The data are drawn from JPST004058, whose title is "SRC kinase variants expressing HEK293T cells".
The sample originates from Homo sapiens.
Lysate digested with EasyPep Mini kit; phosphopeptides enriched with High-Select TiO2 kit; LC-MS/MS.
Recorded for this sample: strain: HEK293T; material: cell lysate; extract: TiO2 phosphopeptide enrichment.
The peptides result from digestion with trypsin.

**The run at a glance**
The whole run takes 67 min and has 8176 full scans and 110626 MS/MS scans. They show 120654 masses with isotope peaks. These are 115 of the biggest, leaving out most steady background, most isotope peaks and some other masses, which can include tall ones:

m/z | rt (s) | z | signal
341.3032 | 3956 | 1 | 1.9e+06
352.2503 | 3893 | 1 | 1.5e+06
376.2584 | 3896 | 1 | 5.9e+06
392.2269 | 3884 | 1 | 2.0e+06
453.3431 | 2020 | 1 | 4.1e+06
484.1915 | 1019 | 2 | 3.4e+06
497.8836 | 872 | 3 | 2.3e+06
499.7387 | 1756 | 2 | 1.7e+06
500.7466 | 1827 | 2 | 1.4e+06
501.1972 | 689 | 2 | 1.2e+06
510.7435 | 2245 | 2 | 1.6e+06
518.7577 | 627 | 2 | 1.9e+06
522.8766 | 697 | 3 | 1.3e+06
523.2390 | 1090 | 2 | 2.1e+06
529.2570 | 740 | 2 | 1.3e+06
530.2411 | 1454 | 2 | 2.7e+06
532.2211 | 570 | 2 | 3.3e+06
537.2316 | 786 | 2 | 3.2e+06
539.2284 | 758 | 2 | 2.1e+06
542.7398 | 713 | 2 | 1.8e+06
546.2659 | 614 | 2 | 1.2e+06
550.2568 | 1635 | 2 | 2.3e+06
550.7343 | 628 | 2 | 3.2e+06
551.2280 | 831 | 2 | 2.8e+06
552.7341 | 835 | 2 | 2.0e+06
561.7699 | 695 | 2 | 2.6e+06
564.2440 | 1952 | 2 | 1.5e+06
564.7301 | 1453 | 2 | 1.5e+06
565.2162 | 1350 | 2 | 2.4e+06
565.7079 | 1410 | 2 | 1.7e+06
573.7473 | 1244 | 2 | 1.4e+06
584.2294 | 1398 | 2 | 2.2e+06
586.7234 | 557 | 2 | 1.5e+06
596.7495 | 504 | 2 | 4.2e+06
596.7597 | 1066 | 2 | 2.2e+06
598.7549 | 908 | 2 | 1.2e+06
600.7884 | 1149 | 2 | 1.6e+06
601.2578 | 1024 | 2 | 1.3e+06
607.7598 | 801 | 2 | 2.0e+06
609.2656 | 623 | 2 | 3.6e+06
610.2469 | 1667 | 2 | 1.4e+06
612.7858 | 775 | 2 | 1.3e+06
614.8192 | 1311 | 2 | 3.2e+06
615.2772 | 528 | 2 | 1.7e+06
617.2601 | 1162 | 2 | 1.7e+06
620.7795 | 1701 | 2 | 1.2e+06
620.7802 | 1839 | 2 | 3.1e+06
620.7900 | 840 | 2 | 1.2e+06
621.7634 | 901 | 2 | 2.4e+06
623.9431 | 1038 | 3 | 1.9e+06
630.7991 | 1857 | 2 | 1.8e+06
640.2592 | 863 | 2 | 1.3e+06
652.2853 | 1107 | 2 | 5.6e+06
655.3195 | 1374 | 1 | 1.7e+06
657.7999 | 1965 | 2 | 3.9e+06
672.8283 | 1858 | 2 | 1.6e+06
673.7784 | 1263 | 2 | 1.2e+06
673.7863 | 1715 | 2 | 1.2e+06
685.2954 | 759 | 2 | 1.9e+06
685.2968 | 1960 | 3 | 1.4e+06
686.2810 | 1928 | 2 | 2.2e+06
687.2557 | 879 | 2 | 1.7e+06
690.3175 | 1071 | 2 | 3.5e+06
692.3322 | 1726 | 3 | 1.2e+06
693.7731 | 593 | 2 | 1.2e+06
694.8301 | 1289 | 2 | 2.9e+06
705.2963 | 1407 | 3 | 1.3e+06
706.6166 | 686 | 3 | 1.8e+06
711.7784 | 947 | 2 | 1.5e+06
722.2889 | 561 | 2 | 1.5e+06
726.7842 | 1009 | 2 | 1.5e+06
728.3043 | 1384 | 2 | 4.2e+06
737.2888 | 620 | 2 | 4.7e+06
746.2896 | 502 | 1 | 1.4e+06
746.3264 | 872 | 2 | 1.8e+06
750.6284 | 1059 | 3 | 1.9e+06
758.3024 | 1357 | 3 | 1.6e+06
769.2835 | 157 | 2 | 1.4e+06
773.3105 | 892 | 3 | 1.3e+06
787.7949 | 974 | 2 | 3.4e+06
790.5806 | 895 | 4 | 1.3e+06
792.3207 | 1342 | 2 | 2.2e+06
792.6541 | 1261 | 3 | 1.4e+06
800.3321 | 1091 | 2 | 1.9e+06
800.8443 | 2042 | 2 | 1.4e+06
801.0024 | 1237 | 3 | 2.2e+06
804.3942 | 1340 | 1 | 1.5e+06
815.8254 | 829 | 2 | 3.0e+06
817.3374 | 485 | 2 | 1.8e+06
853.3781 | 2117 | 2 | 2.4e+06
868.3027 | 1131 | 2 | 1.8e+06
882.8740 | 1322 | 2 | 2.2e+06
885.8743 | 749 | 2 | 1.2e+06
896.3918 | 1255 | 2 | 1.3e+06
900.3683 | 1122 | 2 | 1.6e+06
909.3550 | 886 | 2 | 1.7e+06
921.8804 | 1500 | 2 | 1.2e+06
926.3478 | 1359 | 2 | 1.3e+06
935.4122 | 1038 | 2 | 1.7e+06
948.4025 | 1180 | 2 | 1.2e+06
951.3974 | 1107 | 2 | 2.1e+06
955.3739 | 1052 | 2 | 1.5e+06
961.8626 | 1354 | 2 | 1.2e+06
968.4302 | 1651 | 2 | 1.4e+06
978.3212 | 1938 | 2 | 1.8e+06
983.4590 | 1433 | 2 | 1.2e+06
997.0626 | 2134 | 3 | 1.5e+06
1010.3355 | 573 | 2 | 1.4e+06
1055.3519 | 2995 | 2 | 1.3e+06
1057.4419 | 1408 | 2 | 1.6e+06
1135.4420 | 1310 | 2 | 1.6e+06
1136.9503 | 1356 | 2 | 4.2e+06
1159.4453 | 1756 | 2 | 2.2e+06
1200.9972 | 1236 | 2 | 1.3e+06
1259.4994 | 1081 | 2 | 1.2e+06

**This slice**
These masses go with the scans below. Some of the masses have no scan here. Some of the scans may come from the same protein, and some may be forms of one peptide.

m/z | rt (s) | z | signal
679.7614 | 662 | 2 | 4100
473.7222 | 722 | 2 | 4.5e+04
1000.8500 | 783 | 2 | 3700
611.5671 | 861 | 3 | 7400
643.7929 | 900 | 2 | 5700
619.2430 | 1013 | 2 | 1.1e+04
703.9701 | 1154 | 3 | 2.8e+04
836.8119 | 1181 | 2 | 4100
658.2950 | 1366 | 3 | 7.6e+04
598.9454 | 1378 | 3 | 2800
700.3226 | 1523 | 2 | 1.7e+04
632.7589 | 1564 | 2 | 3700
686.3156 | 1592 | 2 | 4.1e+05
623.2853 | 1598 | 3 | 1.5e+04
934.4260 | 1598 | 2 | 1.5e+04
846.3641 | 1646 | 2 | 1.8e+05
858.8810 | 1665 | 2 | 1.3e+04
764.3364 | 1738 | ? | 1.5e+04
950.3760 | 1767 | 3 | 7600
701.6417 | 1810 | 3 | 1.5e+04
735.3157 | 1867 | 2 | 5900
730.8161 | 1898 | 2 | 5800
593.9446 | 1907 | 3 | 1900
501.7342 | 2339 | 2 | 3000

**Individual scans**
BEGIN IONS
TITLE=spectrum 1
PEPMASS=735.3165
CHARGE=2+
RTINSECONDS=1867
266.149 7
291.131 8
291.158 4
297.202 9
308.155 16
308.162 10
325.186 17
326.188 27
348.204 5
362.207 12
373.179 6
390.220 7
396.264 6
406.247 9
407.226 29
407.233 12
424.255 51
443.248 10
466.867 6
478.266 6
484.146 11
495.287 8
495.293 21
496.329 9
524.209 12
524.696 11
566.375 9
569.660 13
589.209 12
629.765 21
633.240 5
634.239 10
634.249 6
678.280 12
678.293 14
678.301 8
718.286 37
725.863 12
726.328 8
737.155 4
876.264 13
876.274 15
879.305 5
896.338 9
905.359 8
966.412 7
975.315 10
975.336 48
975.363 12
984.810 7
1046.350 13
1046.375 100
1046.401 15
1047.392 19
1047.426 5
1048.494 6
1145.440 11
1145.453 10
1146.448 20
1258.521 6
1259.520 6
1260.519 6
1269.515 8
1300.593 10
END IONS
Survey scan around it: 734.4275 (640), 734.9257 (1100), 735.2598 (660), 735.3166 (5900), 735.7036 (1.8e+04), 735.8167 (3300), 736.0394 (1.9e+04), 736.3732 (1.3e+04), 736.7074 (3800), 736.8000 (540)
Annotation:
- 633.240: y4
- 876.264: y5
- 975.336: y6
- 1046.375: y7
- 1145.440: y8
- 1258.521: y9
- 629.765: y9^2
- 678.293: y10^2
- 325.186: b3
- 424.255: b4
- 495.293: b5
- 373.179: y3-NH3
- 308.162: b3-NH3
- 406.247: b4-H2O
- 407.226: b4-NH3
- 478.266: b5-NH3
- 1259.520: y9 isotope
- 1260.519: y9 2nd isotope
Assignment: NPLVAVY(ph)Y(ph)TNR, probability 0.98
Source protein: E3 ubiquitin-protein ligase CHIP (STUB1, Q9UNE7)

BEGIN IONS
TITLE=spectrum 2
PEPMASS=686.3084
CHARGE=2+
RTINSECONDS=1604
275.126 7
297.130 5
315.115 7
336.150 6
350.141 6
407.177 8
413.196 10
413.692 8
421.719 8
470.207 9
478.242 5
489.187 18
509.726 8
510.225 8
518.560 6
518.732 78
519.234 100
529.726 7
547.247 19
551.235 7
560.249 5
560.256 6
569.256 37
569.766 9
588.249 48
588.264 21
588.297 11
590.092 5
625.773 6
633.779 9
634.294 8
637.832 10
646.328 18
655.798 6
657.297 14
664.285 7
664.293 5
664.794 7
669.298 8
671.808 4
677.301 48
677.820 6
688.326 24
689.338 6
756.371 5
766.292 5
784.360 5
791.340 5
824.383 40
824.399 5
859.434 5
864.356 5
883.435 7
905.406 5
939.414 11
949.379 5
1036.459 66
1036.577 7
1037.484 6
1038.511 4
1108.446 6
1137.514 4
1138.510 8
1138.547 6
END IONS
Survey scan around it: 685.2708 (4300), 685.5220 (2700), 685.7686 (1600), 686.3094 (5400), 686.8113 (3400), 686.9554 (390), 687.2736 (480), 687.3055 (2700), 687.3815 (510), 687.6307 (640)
Annotation:
- 489.187: y3
- 588.249: y4
- 824.383: y6
- 939.414: y7
- 470.207: y7^2
- 1036.459: y8
- 518.732: y8^2
- 1137.514: y9
- 569.256: y9^2
- 336.150: b3
- 784.360: b7
- 883.435: b8
- 509.726: y8-H2O^2
- 510.225: y8-NH3^2
- 560.249: y9-H2O^2
- 633.779: y10-H2O^2
- 1108.446: b9-H2O
- 756.371: a7
- 677.301: precursor-H2O^2
- 519.234: y8^2 isotope
Assignment: SFTPDHVVY(ph)AR, probability 0.99
Source protein: Caveolae-associated protein 1 (CAVIN1, Q6NZI2)

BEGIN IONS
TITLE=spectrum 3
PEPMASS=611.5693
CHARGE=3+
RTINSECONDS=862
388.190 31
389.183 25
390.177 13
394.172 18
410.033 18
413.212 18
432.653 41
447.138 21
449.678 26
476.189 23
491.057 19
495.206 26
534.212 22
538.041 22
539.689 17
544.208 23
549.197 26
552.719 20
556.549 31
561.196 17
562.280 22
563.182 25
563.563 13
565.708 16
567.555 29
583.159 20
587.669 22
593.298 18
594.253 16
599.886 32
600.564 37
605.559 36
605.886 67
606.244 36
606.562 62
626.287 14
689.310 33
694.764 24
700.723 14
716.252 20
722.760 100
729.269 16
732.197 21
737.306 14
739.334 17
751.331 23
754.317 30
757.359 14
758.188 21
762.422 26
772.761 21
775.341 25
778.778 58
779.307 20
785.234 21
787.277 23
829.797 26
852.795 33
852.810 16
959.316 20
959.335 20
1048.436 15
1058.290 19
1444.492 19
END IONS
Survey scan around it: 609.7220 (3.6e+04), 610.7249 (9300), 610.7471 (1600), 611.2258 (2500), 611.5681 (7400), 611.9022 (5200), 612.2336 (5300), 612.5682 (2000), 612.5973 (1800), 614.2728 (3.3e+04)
Annotation:
- 737.306: y6
- 495.206: y8^2
- 552.719: y9^2
- 1444.492: y11
- 722.760: y11^2
- 787.277: y12^2
- 852.795: y13^2
- 389.183: b3
- 729.269: b5
- 959.316: b7
- 544.208: y9-NH3^2
- 778.778: y12-NH3^2
- 539.689: b8-H2O^2
- 605.559: precursor-H2O^3
- 605.886: precursor-NH3^3
Assignment: KMEPY(ph)DDHSNMEEK, probability 0.99
Source protein: HAUS augmin-like complex subunit 6 (HAUS6, Q7Z4H7)

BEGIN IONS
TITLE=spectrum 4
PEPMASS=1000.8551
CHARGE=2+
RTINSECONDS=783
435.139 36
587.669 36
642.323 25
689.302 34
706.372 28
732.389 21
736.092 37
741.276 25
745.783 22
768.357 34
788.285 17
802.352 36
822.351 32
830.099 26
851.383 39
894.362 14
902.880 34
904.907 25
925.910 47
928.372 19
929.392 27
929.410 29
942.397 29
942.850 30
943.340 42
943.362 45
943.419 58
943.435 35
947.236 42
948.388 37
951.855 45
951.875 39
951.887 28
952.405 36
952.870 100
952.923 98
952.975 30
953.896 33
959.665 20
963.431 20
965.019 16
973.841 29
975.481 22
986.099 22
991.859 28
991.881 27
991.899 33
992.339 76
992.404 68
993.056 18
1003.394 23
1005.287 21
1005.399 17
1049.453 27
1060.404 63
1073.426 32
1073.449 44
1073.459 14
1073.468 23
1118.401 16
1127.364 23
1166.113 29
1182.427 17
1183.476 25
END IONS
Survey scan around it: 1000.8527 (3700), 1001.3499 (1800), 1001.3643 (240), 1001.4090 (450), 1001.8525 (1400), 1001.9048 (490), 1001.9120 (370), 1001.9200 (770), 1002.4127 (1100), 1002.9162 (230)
Annotation: -
Assignment: no peptide assigned

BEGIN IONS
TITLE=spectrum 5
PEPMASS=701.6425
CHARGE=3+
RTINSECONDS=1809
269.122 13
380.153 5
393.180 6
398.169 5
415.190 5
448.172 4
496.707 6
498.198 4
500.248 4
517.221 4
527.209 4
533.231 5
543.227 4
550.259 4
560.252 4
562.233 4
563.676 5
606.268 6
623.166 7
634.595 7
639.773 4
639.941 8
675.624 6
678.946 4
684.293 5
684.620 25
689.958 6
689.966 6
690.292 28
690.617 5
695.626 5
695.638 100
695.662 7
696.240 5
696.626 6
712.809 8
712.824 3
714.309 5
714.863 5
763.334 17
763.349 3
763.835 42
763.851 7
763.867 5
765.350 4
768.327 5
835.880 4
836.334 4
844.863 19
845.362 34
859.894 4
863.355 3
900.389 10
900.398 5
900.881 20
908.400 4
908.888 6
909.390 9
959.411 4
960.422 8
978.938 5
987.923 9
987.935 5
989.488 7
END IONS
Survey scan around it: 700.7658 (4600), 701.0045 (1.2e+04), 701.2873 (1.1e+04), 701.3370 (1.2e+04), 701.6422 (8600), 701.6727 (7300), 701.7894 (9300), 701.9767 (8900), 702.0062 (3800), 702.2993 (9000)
Annotation:
- 712.809: y11^2
- 763.334: y12^2
- 844.863: y13^2
- 908.888: y14^2
- 959.411: y15^2
- 639.941: y15^3
- 987.923: y16^2
- 415.190: b4
- 543.227: y8-H2O^2
- 836.334: y13-NH3^2
- 900.389: y14-NH3^2
- 978.938: y16-H2O^2
- 269.122: b3-H2O
- 398.169: b4-NH3
- 560.252: b5-H2O
- 695.638: precursor-H2O^3
- 845.362: y13^2 isotope
- 909.390: y14^2 isotope
Assignment: QGTQYTFSSIEREEY(ph)GK, probability 0.80
Source protein: FACT complex subunit SSRP1 (SSRP1, Q08945), if the peptide is right

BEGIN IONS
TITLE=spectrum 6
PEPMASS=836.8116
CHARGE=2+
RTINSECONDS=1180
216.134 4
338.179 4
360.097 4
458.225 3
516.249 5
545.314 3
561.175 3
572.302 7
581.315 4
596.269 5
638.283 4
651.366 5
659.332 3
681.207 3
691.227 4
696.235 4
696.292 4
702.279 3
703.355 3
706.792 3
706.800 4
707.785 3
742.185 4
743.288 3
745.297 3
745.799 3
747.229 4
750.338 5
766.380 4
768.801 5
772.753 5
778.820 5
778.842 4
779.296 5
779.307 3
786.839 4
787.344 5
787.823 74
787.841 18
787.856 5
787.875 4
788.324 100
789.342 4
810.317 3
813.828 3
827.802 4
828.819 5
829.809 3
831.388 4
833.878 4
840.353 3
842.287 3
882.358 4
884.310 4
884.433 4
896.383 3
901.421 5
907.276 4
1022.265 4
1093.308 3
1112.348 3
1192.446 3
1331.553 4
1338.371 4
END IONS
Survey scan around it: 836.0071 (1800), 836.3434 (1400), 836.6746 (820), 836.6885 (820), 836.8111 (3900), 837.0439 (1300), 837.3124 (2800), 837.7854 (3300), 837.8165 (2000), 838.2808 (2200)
Annotation:
- 766.380: y6
- 516.249: y8^2
- 638.283: y10^2
- 779.296: y12^2
- 1022.265: b8
- 1093.308: b9
- 787.823: precursor-H3PO4^2
- 827.802: precursor-H2O^2
Assignment: DS(ph)DEDQHDAYLER, probability 0.30
Source protein: FACT complex subunit SSRP1 (SSRP1, Q08945), if the peptide is right

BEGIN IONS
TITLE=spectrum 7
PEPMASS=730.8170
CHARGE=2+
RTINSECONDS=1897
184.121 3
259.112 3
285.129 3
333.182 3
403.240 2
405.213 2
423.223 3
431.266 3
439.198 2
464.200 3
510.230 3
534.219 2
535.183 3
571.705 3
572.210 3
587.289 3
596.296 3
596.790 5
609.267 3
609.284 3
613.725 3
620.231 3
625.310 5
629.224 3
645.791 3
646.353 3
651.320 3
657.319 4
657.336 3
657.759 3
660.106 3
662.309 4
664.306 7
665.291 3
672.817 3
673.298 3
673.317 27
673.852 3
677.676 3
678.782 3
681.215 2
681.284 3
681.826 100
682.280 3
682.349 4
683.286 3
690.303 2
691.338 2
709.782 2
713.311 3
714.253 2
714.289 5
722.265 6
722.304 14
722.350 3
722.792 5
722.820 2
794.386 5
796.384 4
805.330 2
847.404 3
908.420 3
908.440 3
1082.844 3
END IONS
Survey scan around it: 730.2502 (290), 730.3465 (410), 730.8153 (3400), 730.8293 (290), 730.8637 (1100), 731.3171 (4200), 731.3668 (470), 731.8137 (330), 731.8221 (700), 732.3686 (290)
Annotation:
- 423.223: y3
- 657.319: y5
- 794.386: y6
- 908.420: y7
- 657.759: b11^2
- 405.213: y3-H2O
- 596.296: y10-H3PO4^2
- 665.291: y11-NH3^2
- 535.183: b5-H2O
- 681.826: precursor-H3PO4^2
- 722.304: precursor-NH3^2
Assignment: NGS(ph)LTNHFSFEK, probability 0.65 / NGSLT(ph)NHFSFEK, probability 0.30
The peaks do not settle the modification site.
Source protein: Trifunctional purine biosynthetic protein adenosine-3 (GART, P22102)

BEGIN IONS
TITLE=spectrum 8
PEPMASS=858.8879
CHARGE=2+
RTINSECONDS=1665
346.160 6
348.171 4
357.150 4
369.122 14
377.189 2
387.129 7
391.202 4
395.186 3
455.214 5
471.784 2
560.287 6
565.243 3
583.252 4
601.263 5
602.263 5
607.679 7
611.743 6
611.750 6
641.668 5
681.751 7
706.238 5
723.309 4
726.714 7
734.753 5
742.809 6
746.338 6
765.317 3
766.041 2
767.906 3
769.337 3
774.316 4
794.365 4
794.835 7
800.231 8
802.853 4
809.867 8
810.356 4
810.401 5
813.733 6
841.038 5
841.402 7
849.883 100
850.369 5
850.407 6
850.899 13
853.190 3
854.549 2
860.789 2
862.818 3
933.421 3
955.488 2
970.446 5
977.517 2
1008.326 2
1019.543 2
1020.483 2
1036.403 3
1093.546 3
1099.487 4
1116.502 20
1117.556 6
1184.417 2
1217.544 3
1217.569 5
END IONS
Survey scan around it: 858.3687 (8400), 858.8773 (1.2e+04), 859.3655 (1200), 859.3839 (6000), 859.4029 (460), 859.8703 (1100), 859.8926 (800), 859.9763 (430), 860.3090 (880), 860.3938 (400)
Annotation:
- 1116.502: y9
- 1217.544: y10
- 794.365: y13^2
- 387.129: b3
- 601.263: b5
- 1099.487: y9-NH3
- 369.122: b3-H2O
- 583.252: b5-H2O
- 849.883: precursor-H2O^2
- 850.369: precursor-NH3^2
Assignment: EPC(cam)ITPSGITY(ph)DRK, probability 0.40 / EPC(cam)ITPSGIT(ph)YDRK, probability 0.30 / EPC(cam)ITPS(ph)GITYDRK, probability 0.15
The peaks do not settle the modification site.
Source protein: E3 ubiquitin-protein ligase CHIP (STUB1, Q9UNE7)

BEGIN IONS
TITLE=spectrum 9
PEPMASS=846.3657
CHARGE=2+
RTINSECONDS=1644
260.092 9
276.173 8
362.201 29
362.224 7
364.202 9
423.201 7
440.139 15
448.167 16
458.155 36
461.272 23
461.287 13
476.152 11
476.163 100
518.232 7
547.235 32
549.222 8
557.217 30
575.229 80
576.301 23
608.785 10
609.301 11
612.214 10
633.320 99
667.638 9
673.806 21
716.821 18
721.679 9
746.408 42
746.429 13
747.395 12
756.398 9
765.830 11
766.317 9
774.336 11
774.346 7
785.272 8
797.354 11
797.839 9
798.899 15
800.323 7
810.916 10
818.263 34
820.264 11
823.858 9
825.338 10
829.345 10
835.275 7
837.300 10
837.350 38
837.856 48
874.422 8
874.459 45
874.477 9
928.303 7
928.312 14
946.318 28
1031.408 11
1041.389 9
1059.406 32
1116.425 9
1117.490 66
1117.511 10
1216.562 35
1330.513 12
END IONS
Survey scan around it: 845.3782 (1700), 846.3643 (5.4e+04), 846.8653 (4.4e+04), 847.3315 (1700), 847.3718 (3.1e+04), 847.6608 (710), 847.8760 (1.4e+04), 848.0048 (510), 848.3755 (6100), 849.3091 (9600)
Annotation:
- 362.201: y3
- 461.272: y4
- 576.301: y5
- 633.320: y6
- 746.408: y7
- 874.459: y8
- 1117.490: y9
- 1216.562: y10
- 608.785: y10^2
- 716.821: y12^2
- 774.336: y13^2
- 260.092: b3
- 476.163: b5
- 575.229: b6
- 818.263: b7
- 946.318: b8
- 1059.406: b9
- 1116.425: b10
- 1330.513: b12
- 765.830: y13-NH3^2
- 458.155: b5-H2O
- 557.217: b6-H2O
- 928.312: b8-H2O
- 1041.389: b9-H2O
- 448.167: a5
- 547.235: a6
- 1031.408: a9
- 837.350: precursor-H2O^2
- 837.856: precursor-NH3^2
Assignment: SGDSEVY(ph)QLGDVSQK, probability 0.99
Source protein: Single-stranded DNA-binding protein, mitochondrial (SSBP1, Q04837)

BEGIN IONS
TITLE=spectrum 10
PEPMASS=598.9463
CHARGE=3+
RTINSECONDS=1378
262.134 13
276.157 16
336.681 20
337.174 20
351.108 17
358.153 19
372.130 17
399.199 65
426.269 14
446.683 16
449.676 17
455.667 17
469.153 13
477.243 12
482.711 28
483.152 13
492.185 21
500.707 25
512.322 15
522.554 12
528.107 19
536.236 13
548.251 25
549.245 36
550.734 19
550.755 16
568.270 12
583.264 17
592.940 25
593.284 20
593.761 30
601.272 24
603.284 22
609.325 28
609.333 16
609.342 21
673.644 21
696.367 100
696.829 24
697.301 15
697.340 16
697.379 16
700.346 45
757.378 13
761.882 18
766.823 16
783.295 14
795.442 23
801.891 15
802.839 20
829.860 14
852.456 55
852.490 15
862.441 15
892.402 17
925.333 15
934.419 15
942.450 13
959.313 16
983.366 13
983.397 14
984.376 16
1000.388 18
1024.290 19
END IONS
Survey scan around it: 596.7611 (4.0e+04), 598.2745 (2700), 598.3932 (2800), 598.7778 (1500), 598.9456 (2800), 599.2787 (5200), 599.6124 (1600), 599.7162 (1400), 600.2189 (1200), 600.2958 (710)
Annotation:
- 399.199: y3
- 609.333: y5
- 696.367: y6
- 795.442: y7
- 852.456: y8
- 548.251: y9^2
- 696.829: y12^2
- 601.272: b5
- 700.346: b6
- 1000.388: b8
- 500.707: b8^2
- 593.761: b10^2
- 583.264: b5-H2O
- 983.366: b8-NH3
- 492.185: b8-NH3^2
- 592.940: precursor-H2O^3
- 426.269: int KPTV
Assignment: C(cam)NKPTVY(ph)GVSPIHDK, probability 0.99
Source protein: Tyrosine-protein kinase ABL2 (ABL2, P42684)

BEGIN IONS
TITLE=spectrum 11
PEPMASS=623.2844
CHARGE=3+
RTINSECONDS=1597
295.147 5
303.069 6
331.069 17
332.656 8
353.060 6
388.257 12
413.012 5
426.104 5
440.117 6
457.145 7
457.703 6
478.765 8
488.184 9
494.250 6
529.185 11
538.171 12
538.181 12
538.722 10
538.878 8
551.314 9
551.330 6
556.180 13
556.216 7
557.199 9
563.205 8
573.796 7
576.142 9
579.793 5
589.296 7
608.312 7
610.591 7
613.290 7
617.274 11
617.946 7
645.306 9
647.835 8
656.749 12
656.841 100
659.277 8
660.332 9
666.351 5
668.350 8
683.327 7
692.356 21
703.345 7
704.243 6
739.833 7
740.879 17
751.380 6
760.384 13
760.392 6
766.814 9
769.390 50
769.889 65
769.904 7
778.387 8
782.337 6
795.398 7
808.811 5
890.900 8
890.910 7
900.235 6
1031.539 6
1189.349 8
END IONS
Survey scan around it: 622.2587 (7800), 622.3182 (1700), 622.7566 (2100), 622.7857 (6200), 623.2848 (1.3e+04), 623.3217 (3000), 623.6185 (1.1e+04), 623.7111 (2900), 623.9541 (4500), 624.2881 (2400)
Annotation:
- 388.257: y4
- 551.314: y5
- 666.351: y6
- 579.793: y11^2
- 608.312: y12^2
- 656.841: y13^2
- 692.356: y14^2
- 740.879: y15^2
- 769.390: y16^2
- 890.910: y17^2
- 331.069: b2
- 556.180: b5
- 488.184: b10^2
- 659.277: b13^2
- 647.835: y13-H2O^2
- 760.384: y16-H2O^2
- 538.171: b5-H2O
- 303.069: a2
- 617.274: precursor-H2O^3
- 769.889: y16^2 isotope
Assignment: SY(ph)GPAPGAGHVQDYGALK, probability 0.99
Source protein: Isoform 2 of Aminoacyl tRNA synthase complex-interacting multifunctional protein 2 (AIMP2, Q13155-2)

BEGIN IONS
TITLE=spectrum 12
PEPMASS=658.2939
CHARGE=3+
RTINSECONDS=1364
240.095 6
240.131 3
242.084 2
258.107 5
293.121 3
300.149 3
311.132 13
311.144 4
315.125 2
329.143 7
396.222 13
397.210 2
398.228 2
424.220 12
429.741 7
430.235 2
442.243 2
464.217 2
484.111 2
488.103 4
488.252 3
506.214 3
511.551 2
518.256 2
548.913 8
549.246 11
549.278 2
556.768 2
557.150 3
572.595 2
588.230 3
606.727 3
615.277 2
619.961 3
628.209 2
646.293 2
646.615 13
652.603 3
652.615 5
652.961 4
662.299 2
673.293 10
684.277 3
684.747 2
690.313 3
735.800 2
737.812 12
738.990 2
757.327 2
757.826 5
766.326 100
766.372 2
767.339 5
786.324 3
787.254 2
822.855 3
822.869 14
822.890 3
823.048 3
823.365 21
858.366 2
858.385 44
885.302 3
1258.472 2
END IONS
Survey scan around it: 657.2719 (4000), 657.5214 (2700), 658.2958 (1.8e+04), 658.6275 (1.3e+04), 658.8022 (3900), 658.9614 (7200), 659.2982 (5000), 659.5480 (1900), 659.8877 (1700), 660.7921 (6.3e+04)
Annotation:
- 518.256: y4
- 429.741: y7^2
- 673.293: y10^2
- 737.812: y11^2
- 766.326: y12^2
- 822.869: y13^2
- 548.913: y13^3
- 858.385: y14^2
- 572.595: y14^3
- 615.277: y15^3
- 258.107: b2
- 329.143: b3
- 757.327: y12-H2O^2
- 240.095: b2-H2O
- 311.132: b3-H2O
- 424.220: b4-H2O
- 684.277: b11-NH3^2
- 652.615: precursor-NH3^3
- 488.103: int Y(ph)ED
- 549.246: y13^3 isotope
- 823.365: y13^2 isotope
Assignment: EQAIGEY(ph)EDLRAENQK, probability 0.90
Source protein: Shootin-1 (SHTN1, A0MZ66)

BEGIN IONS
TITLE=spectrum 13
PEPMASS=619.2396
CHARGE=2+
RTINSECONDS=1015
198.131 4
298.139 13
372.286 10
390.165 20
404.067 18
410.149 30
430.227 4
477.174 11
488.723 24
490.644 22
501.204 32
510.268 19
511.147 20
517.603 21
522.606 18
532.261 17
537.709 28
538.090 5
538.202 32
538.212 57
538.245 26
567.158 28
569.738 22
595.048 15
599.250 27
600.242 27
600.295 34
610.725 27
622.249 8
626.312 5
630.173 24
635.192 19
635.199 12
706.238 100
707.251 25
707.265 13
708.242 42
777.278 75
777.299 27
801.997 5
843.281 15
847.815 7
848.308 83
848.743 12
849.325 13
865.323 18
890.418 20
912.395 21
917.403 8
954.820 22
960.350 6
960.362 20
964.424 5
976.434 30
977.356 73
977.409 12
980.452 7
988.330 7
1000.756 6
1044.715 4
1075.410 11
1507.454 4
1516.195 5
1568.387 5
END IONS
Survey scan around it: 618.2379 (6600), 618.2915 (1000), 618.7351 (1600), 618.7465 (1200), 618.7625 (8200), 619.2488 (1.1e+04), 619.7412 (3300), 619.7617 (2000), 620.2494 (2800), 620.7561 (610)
Annotation:
- 635.199: y4
- 706.238: y5
- 777.278: y6
- 848.308: y7
- 977.356: y8
- 537.709: y9^2
- 390.165: b3
- 988.330: b8-H2O
- 610.725: precursor-NH3^2
- 298.139: int PEA
- 600.242: int PEAAAC(cam)
Assignment: YPEAAAC(cam)Y(ph)GR, probability 0.99
Source protein: E3 ubiquitin-protein ligase CHIP (STUB1, Q9UNE7)

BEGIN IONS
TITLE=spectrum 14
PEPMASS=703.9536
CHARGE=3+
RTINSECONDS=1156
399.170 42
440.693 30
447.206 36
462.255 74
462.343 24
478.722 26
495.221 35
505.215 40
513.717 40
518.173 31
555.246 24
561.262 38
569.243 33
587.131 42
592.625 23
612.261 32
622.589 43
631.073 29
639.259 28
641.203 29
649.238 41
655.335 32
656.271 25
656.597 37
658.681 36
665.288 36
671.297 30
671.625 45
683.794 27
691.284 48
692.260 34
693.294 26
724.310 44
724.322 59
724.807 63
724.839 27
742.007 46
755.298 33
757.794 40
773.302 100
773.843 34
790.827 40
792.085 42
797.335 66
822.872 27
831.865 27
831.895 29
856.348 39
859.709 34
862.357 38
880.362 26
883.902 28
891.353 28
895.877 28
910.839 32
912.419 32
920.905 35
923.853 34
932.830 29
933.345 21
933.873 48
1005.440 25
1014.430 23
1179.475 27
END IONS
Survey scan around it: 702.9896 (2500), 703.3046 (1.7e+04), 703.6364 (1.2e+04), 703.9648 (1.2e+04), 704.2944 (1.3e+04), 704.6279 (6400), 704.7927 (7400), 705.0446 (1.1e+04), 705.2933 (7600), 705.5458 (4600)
Annotation:
- 462.255: y4
- 656.271: y17^3
- 683.794: b12^2
- 932.830: b16^2
- 1005.440: y9-H3PO4
- 891.353: b8-NH3
- 495.221: b9-H2O^2
- 671.297: precursor-H3PO4^3
- 671.625: precursor-H3PO4^3 isotope
Assignment: (ac)-TTSHMNGHVTEES(ph)DSEVK, probability 0.55
Source protein: Protein PALS1 (PALS1, Q8N3R9), if the peptide is right

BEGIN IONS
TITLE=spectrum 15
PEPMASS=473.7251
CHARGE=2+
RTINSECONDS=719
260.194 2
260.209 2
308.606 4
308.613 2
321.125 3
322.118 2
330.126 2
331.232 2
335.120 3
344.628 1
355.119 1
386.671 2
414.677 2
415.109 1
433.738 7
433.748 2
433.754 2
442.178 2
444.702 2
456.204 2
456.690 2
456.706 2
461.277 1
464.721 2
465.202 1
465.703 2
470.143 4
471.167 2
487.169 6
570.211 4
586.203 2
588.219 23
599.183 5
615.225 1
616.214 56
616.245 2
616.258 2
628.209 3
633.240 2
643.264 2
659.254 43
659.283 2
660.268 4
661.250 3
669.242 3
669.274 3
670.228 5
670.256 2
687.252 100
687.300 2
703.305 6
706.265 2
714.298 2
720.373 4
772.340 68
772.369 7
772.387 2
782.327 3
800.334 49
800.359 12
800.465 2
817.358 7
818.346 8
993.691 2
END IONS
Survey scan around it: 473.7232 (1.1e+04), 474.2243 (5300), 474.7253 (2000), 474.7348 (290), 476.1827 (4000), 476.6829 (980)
Annotation:
- 260.194: y2
- 331.232: y3
- 703.305: y5
- 487.169: b3
- 616.214: b4
- 308.613: b4^2
- 687.252: b5
- 800.334: b6
- 470.143: b3-NH3
- 599.183: b4-NH3
- 669.242: b5-H2O
- 670.228: b5-NH3
- 335.120: b5-H2O^2
- 782.327: b6-H2O
- 588.219: a4
- 659.254: a5
- 772.340: a6
- 464.721: precursor-H2O^2
- 465.202: precursor-NH3^2
Assignment: SRY(ph)EALK, probability 0.99
Source protein: HAUS augmin-like complex subunit 6 (HAUS6, Q7Z4H7)

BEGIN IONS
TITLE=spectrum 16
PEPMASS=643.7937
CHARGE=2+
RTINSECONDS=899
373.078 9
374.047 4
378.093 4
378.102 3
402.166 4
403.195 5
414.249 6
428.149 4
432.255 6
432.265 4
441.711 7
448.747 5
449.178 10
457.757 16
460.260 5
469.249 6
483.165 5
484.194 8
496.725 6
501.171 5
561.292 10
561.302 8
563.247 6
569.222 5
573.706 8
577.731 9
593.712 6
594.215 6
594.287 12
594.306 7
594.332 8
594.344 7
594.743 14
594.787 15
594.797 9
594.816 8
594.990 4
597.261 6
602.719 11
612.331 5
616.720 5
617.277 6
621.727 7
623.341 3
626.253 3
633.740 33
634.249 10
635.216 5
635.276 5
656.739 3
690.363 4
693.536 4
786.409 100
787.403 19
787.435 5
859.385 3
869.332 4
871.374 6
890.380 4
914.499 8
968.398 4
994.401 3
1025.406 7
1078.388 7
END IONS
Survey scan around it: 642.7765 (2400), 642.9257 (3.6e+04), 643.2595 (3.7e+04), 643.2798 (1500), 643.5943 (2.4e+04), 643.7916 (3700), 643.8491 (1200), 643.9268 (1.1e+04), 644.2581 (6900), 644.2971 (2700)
Annotation:
- 432.255: y4
- 561.302: y5
- 786.409: y7
- 914.499: y8
- 457.757: y8^2
- 373.078: b2
- 501.171: b3
- 968.398: b7
- 414.249: y4-H2O
- 448.747: y8-H2O^2
- 483.165: b3-H2O
- 594.797: precursor-H3PO4^2
- 635.276: precursor-NH3^2
Assignment: Y(ph)EKPQELSGR, probability 0.99
Source protein: Lysine-specific demethylase 2B (KDM2B, Q8NHM5)

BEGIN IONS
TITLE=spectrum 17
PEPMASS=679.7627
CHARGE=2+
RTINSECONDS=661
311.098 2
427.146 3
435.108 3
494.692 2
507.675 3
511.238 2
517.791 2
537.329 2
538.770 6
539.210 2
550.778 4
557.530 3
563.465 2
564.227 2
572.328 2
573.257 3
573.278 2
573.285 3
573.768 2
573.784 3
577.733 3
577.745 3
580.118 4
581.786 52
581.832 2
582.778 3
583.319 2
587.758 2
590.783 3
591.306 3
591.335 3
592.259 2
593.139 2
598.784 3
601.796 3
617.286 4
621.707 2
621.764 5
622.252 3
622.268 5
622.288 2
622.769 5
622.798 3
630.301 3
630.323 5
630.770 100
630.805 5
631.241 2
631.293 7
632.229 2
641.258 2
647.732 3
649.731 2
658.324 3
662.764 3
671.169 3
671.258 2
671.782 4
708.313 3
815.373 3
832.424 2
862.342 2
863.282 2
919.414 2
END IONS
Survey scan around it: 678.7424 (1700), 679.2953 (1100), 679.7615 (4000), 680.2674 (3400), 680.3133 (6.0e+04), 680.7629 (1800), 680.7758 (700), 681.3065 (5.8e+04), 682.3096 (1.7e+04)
Annotation:
- 537.329: y4
- 622.252: y10^2
- 573.257: y10-H3PO4^2
- 630.770: precursor-H3PO4^2
- 671.258: precursor-NH3^2
Assignment: DS(ph)GSDLS(ph)HRPK, probability 0.20 / DSGS(ph)DLS(ph)HRPK, probability 0.20 / DS(ph)GS(ph)DLSHRPK, probability 0.20
The peaks do not settle the modification site.
Source protein: Histone acetyltransferase KAT7 (KAT7, O95251), if the peptide is right

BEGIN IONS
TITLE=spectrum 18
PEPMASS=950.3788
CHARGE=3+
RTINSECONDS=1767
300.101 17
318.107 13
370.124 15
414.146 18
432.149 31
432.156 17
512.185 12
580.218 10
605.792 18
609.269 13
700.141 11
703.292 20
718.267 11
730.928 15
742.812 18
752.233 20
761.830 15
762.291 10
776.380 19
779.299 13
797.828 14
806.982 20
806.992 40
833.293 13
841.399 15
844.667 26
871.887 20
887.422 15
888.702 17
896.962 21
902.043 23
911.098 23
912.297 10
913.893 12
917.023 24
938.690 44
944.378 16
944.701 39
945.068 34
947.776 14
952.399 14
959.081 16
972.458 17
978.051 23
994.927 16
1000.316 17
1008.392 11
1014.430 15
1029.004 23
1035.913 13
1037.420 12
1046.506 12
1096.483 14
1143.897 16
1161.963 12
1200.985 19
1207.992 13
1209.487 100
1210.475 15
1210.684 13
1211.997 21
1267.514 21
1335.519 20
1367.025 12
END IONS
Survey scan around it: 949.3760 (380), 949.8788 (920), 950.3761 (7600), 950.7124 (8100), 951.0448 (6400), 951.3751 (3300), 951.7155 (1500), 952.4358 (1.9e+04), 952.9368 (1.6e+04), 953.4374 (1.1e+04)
Annotation:
- 913.893: y15^2
- 1035.913: y17^2
- 1209.487: y20^2
- 318.107: b3
- 432.156: b4
- 779.299: b7
- 1200.985: y20-NH3^2
- 300.101: b3-H2O
- 414.146: b4-H2O
- 512.185: b5-NH3
- 762.291: b7-NH3
- 944.378: precursor-H2O^3
- 944.701: precursor-NH3^3
Assignment: EGMNPSYDEYADSDEDQHDAYLER, probability 0.60
Source protein: FACT complex subunit SSRP1 (SSRP1, Q08945), if the peptide is right

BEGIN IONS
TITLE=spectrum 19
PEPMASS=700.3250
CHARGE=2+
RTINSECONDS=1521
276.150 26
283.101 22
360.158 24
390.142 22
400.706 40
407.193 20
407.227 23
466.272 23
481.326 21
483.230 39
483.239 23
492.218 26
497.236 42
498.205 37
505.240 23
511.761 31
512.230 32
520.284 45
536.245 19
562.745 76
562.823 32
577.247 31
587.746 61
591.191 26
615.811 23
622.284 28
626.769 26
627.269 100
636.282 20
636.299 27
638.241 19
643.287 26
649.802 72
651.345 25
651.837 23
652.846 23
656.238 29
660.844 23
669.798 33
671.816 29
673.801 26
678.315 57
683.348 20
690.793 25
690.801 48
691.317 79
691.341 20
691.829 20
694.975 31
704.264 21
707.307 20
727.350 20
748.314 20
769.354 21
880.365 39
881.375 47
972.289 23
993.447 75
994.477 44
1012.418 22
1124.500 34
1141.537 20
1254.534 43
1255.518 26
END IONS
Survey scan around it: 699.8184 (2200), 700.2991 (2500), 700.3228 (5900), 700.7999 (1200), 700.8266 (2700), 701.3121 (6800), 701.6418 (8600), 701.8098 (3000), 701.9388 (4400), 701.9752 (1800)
Annotation:
- 276.150: y2
- 407.193: y3
- 520.284: y4
- 649.802: y9^2
- 638.241: b4
- 880.365: b6
- 993.447: b7
- 497.236: b7^2
- 1124.500: b8
- 562.745: b8^2
- 627.269: b9^2
- 651.345: precursor-H3PO4^2
- 691.317: precursor-H2O^2
Assignment: THY(ph)RLELMEK, probability 0.98
Source protein: FACT complex subunit SSRP1 (SSRP1, Q08945)

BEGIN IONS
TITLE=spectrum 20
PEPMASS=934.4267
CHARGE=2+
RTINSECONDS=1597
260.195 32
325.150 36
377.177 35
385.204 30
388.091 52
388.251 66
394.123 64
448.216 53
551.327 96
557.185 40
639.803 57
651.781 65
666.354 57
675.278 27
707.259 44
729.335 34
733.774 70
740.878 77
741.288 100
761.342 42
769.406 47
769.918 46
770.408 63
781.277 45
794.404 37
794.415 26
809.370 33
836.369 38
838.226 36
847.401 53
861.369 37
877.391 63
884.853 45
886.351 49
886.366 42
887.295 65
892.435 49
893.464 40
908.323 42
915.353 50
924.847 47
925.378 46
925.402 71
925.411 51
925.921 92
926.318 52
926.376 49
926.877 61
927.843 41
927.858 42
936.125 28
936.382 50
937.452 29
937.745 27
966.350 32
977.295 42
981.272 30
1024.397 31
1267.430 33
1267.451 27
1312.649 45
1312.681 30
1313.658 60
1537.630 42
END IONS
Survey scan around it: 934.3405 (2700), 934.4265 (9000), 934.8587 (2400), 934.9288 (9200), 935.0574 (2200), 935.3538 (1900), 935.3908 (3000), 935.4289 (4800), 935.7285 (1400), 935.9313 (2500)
The same neutral mass as scan 11, at another charge and at about the same time. A modification may sit on another residue here, which would move the fragments between the two sites. Recurring here: scan 11's y4, y5, y6, y15^2 and y16^2.
Annotation:
- 260.195: y2
- 388.251: y4
- 551.327: y5
- 666.354: y6
- 794.404: y7
- 893.464: y8
- 1312.649: y13
- 740.878: y15^2
- 769.406: y16^2
- 388.091: b3
- 781.277: b8
- 1537.630: b15
- 861.369: b17^2
- 877.391: b10-H3PO4
- 925.411: precursor-H2O^2
- 925.921: precursor-NH3^2
- 1313.658: y13 isotope
Assignment: S(ph)YGPAPGAGHVQDYGALK, probability 0.98
Source protein: Isoform 2 of Aminoacyl tRNA synthase complex-interacting multifunctional protein 2 (AIMP2, Q13155-2)

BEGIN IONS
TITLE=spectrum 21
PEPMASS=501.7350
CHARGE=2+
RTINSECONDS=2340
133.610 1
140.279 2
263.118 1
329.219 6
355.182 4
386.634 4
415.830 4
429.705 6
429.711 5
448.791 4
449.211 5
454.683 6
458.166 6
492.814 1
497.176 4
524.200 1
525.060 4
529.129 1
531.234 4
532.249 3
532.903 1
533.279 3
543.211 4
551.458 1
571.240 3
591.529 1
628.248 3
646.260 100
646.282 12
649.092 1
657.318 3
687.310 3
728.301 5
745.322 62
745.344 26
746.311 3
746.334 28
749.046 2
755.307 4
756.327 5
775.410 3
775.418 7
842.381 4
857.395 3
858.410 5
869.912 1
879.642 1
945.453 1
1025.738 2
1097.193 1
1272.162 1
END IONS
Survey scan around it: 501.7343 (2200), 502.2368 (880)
Annotation:
- 531.234: y3
- 646.260: y4
- 745.322: y5
- 858.410: y6
- 429.711: y6^2
- 945.453: y7
- 628.248: y4-H2O
- 728.301: y5-NH3
Assignment: GSLVDY(ph)LR, probability 0.99
Source protein: Tyrosine-protein kinase CSK (CSK, P41240)

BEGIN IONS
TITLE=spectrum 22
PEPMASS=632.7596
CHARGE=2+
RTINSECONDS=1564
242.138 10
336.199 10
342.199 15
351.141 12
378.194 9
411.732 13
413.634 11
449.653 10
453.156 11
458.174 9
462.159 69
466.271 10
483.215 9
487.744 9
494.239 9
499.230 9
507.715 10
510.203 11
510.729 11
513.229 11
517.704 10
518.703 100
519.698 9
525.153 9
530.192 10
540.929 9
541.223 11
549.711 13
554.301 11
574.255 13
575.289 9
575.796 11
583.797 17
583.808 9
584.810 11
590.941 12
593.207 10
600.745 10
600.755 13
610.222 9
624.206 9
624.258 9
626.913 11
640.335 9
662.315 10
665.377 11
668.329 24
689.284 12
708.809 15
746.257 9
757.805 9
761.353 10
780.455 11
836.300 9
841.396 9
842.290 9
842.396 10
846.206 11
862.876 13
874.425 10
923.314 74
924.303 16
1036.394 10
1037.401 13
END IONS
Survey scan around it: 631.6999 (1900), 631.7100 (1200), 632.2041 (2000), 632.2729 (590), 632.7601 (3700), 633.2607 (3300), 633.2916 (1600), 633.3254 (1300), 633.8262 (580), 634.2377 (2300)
Annotation:
- 413.634: y5^2
- 923.314: y6
- 462.159: y6^2
- 1036.394: y7
- 518.703: y7^2
- 342.199: b3
- 453.156: y6-H2O^2
- 600.755: precursor-CH4SO^2
- 1037.401: y7 isotope
Assignment: VELPTC(cam)M(ox)Y(ph)R, probability 0.85
Source protein: Isoform 2 of Aminoacyl tRNA synthase complex-interacting multifunctional protein 2 (AIMP2, Q13155-2) (or a close relative)

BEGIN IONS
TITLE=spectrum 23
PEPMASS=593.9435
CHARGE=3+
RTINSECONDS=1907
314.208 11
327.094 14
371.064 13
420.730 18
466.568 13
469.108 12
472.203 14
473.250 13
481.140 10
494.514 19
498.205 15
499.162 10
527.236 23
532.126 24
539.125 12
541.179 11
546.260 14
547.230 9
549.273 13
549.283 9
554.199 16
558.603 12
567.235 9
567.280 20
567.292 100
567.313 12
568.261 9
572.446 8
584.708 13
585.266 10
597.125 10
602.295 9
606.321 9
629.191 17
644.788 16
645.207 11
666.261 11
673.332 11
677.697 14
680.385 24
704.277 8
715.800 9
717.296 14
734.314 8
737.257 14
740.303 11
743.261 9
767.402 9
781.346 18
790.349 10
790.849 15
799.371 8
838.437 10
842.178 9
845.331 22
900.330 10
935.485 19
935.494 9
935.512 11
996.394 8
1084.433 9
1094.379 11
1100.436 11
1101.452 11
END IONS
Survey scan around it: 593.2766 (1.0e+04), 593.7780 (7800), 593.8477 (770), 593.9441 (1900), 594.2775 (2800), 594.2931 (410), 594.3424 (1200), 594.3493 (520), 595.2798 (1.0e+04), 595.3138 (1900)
Annotation:
- 567.292: y5
- 680.385: y6
- 767.402: y7
- 838.437: y8
- 935.494: y9
- 790.349: y13^2
- 527.236: y13^3
- 314.208: b3
- 602.295: b5
- 845.331: b6
- 1100.436: b9
- 549.283: y5-H2O
- 644.788: y11-H2O^2
- 781.346: y13-H2O^2
- 585.266: b5-NH3
- 996.394: b8-NH3
- 499.162: int Y(ph)PAS
- 532.126: int C(cam)QY(ph)
- 645.207: int LC(cam)QY(ph)
- 790.849: y13^2 isotope
Assignment: SILC(cam)QY(ph)PASLPDAHK, probability 0.99
Source protein: HAUS augmin-like complex subunit 6 (HAUS6, Q7Z4H7)

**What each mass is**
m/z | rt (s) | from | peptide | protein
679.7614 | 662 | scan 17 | DS(ph)GSDLS(ph)HRPK (only a guess) | KAT7, if the peptide is right
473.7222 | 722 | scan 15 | SRY(ph)EALK | HAUS6
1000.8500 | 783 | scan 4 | unknown | -
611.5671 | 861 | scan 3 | KMEPY(ph)DDHSNMEEK | HAUS6
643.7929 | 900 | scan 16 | Y(ph)EKPQELSGR | KDM2B
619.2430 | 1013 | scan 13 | YPEAAAC(cam)Y(ph)GR | STUB1
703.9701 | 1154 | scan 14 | (ac)-TTSHMNGHVTEES(ph)DSEVK (uncertain) | PALS1, if the peptide is right
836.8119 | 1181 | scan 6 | DS(ph)DEDQHDAYLER (only a guess) | SSRP1, if the peptide is right
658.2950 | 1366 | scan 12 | EQAIGEY(ph)EDLRAENQK | SHTN1
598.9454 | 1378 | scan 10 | C(cam)NKPTVY(ph)GVSPIHDK | ABL2
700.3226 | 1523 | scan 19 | THY(ph)RLELMEK | SSRP1
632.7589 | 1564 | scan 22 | VELPTC(cam)M(ox)Y(ph)R | AIMP2 (or a close relative)
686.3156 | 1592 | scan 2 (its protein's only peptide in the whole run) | SFTPDHVVY(ph)AR | CAVIN1 (rests on one peptide)
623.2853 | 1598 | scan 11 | SY(ph)GPAPGAGHVQDYGALK | AIMP2
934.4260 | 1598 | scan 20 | S(ph)YGPAPGAGHVQDYGALK | AIMP2
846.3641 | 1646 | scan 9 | SGDSEVY(ph)QLGDVSQK | SSBP1
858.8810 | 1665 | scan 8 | EPC(cam)ITPSGITY(ph)DRK (site uncertain) | STUB1
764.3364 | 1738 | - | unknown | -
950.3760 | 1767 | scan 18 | EGMNPSYDEYADSDEDQHDAYLER (uncertain) | SSRP1, if the peptide is right
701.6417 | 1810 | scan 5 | QGTQYTFSSIEREEY(ph)GK (uncertain) | SSRP1, if the peptide is right
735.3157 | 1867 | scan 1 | NPLVAVY(ph)Y(ph)TNR | STUB1
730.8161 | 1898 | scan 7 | NGS(ph)LTNHFSFEK (site uncertain) | GART
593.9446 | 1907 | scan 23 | SILC(cam)QY(ph)PASLPDAHK | HAUS6
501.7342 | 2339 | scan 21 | GSLVDY(ph)LR | CSK

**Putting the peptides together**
- Scans 1, 8 and 13: 3 peptides of E3 ubiquitin-protein ligase CHIP (STUB1, Q9UNE7). These scans cover residues 42-51, 56-66 and 242-255 of its 303 residues.
- Scans 3, 15 and 23: 3 peptides of HAUS augmin-like complex subunit 6 (HAUS6, Q7Z4H7). These scans cover residues 217-230, 421-435 and 835-841 of its 955 residues.
- Scans 11, 20 and 22: 2 peptides of Isoform 2 of Aminoacyl tRNA synthase complex-interacting multifunctional protein 2 (AIMP2, Q13155-2). These scans cover residues 18-26 and 34-51 of its 251 residues. 1 of the peptides could also come from a close relative.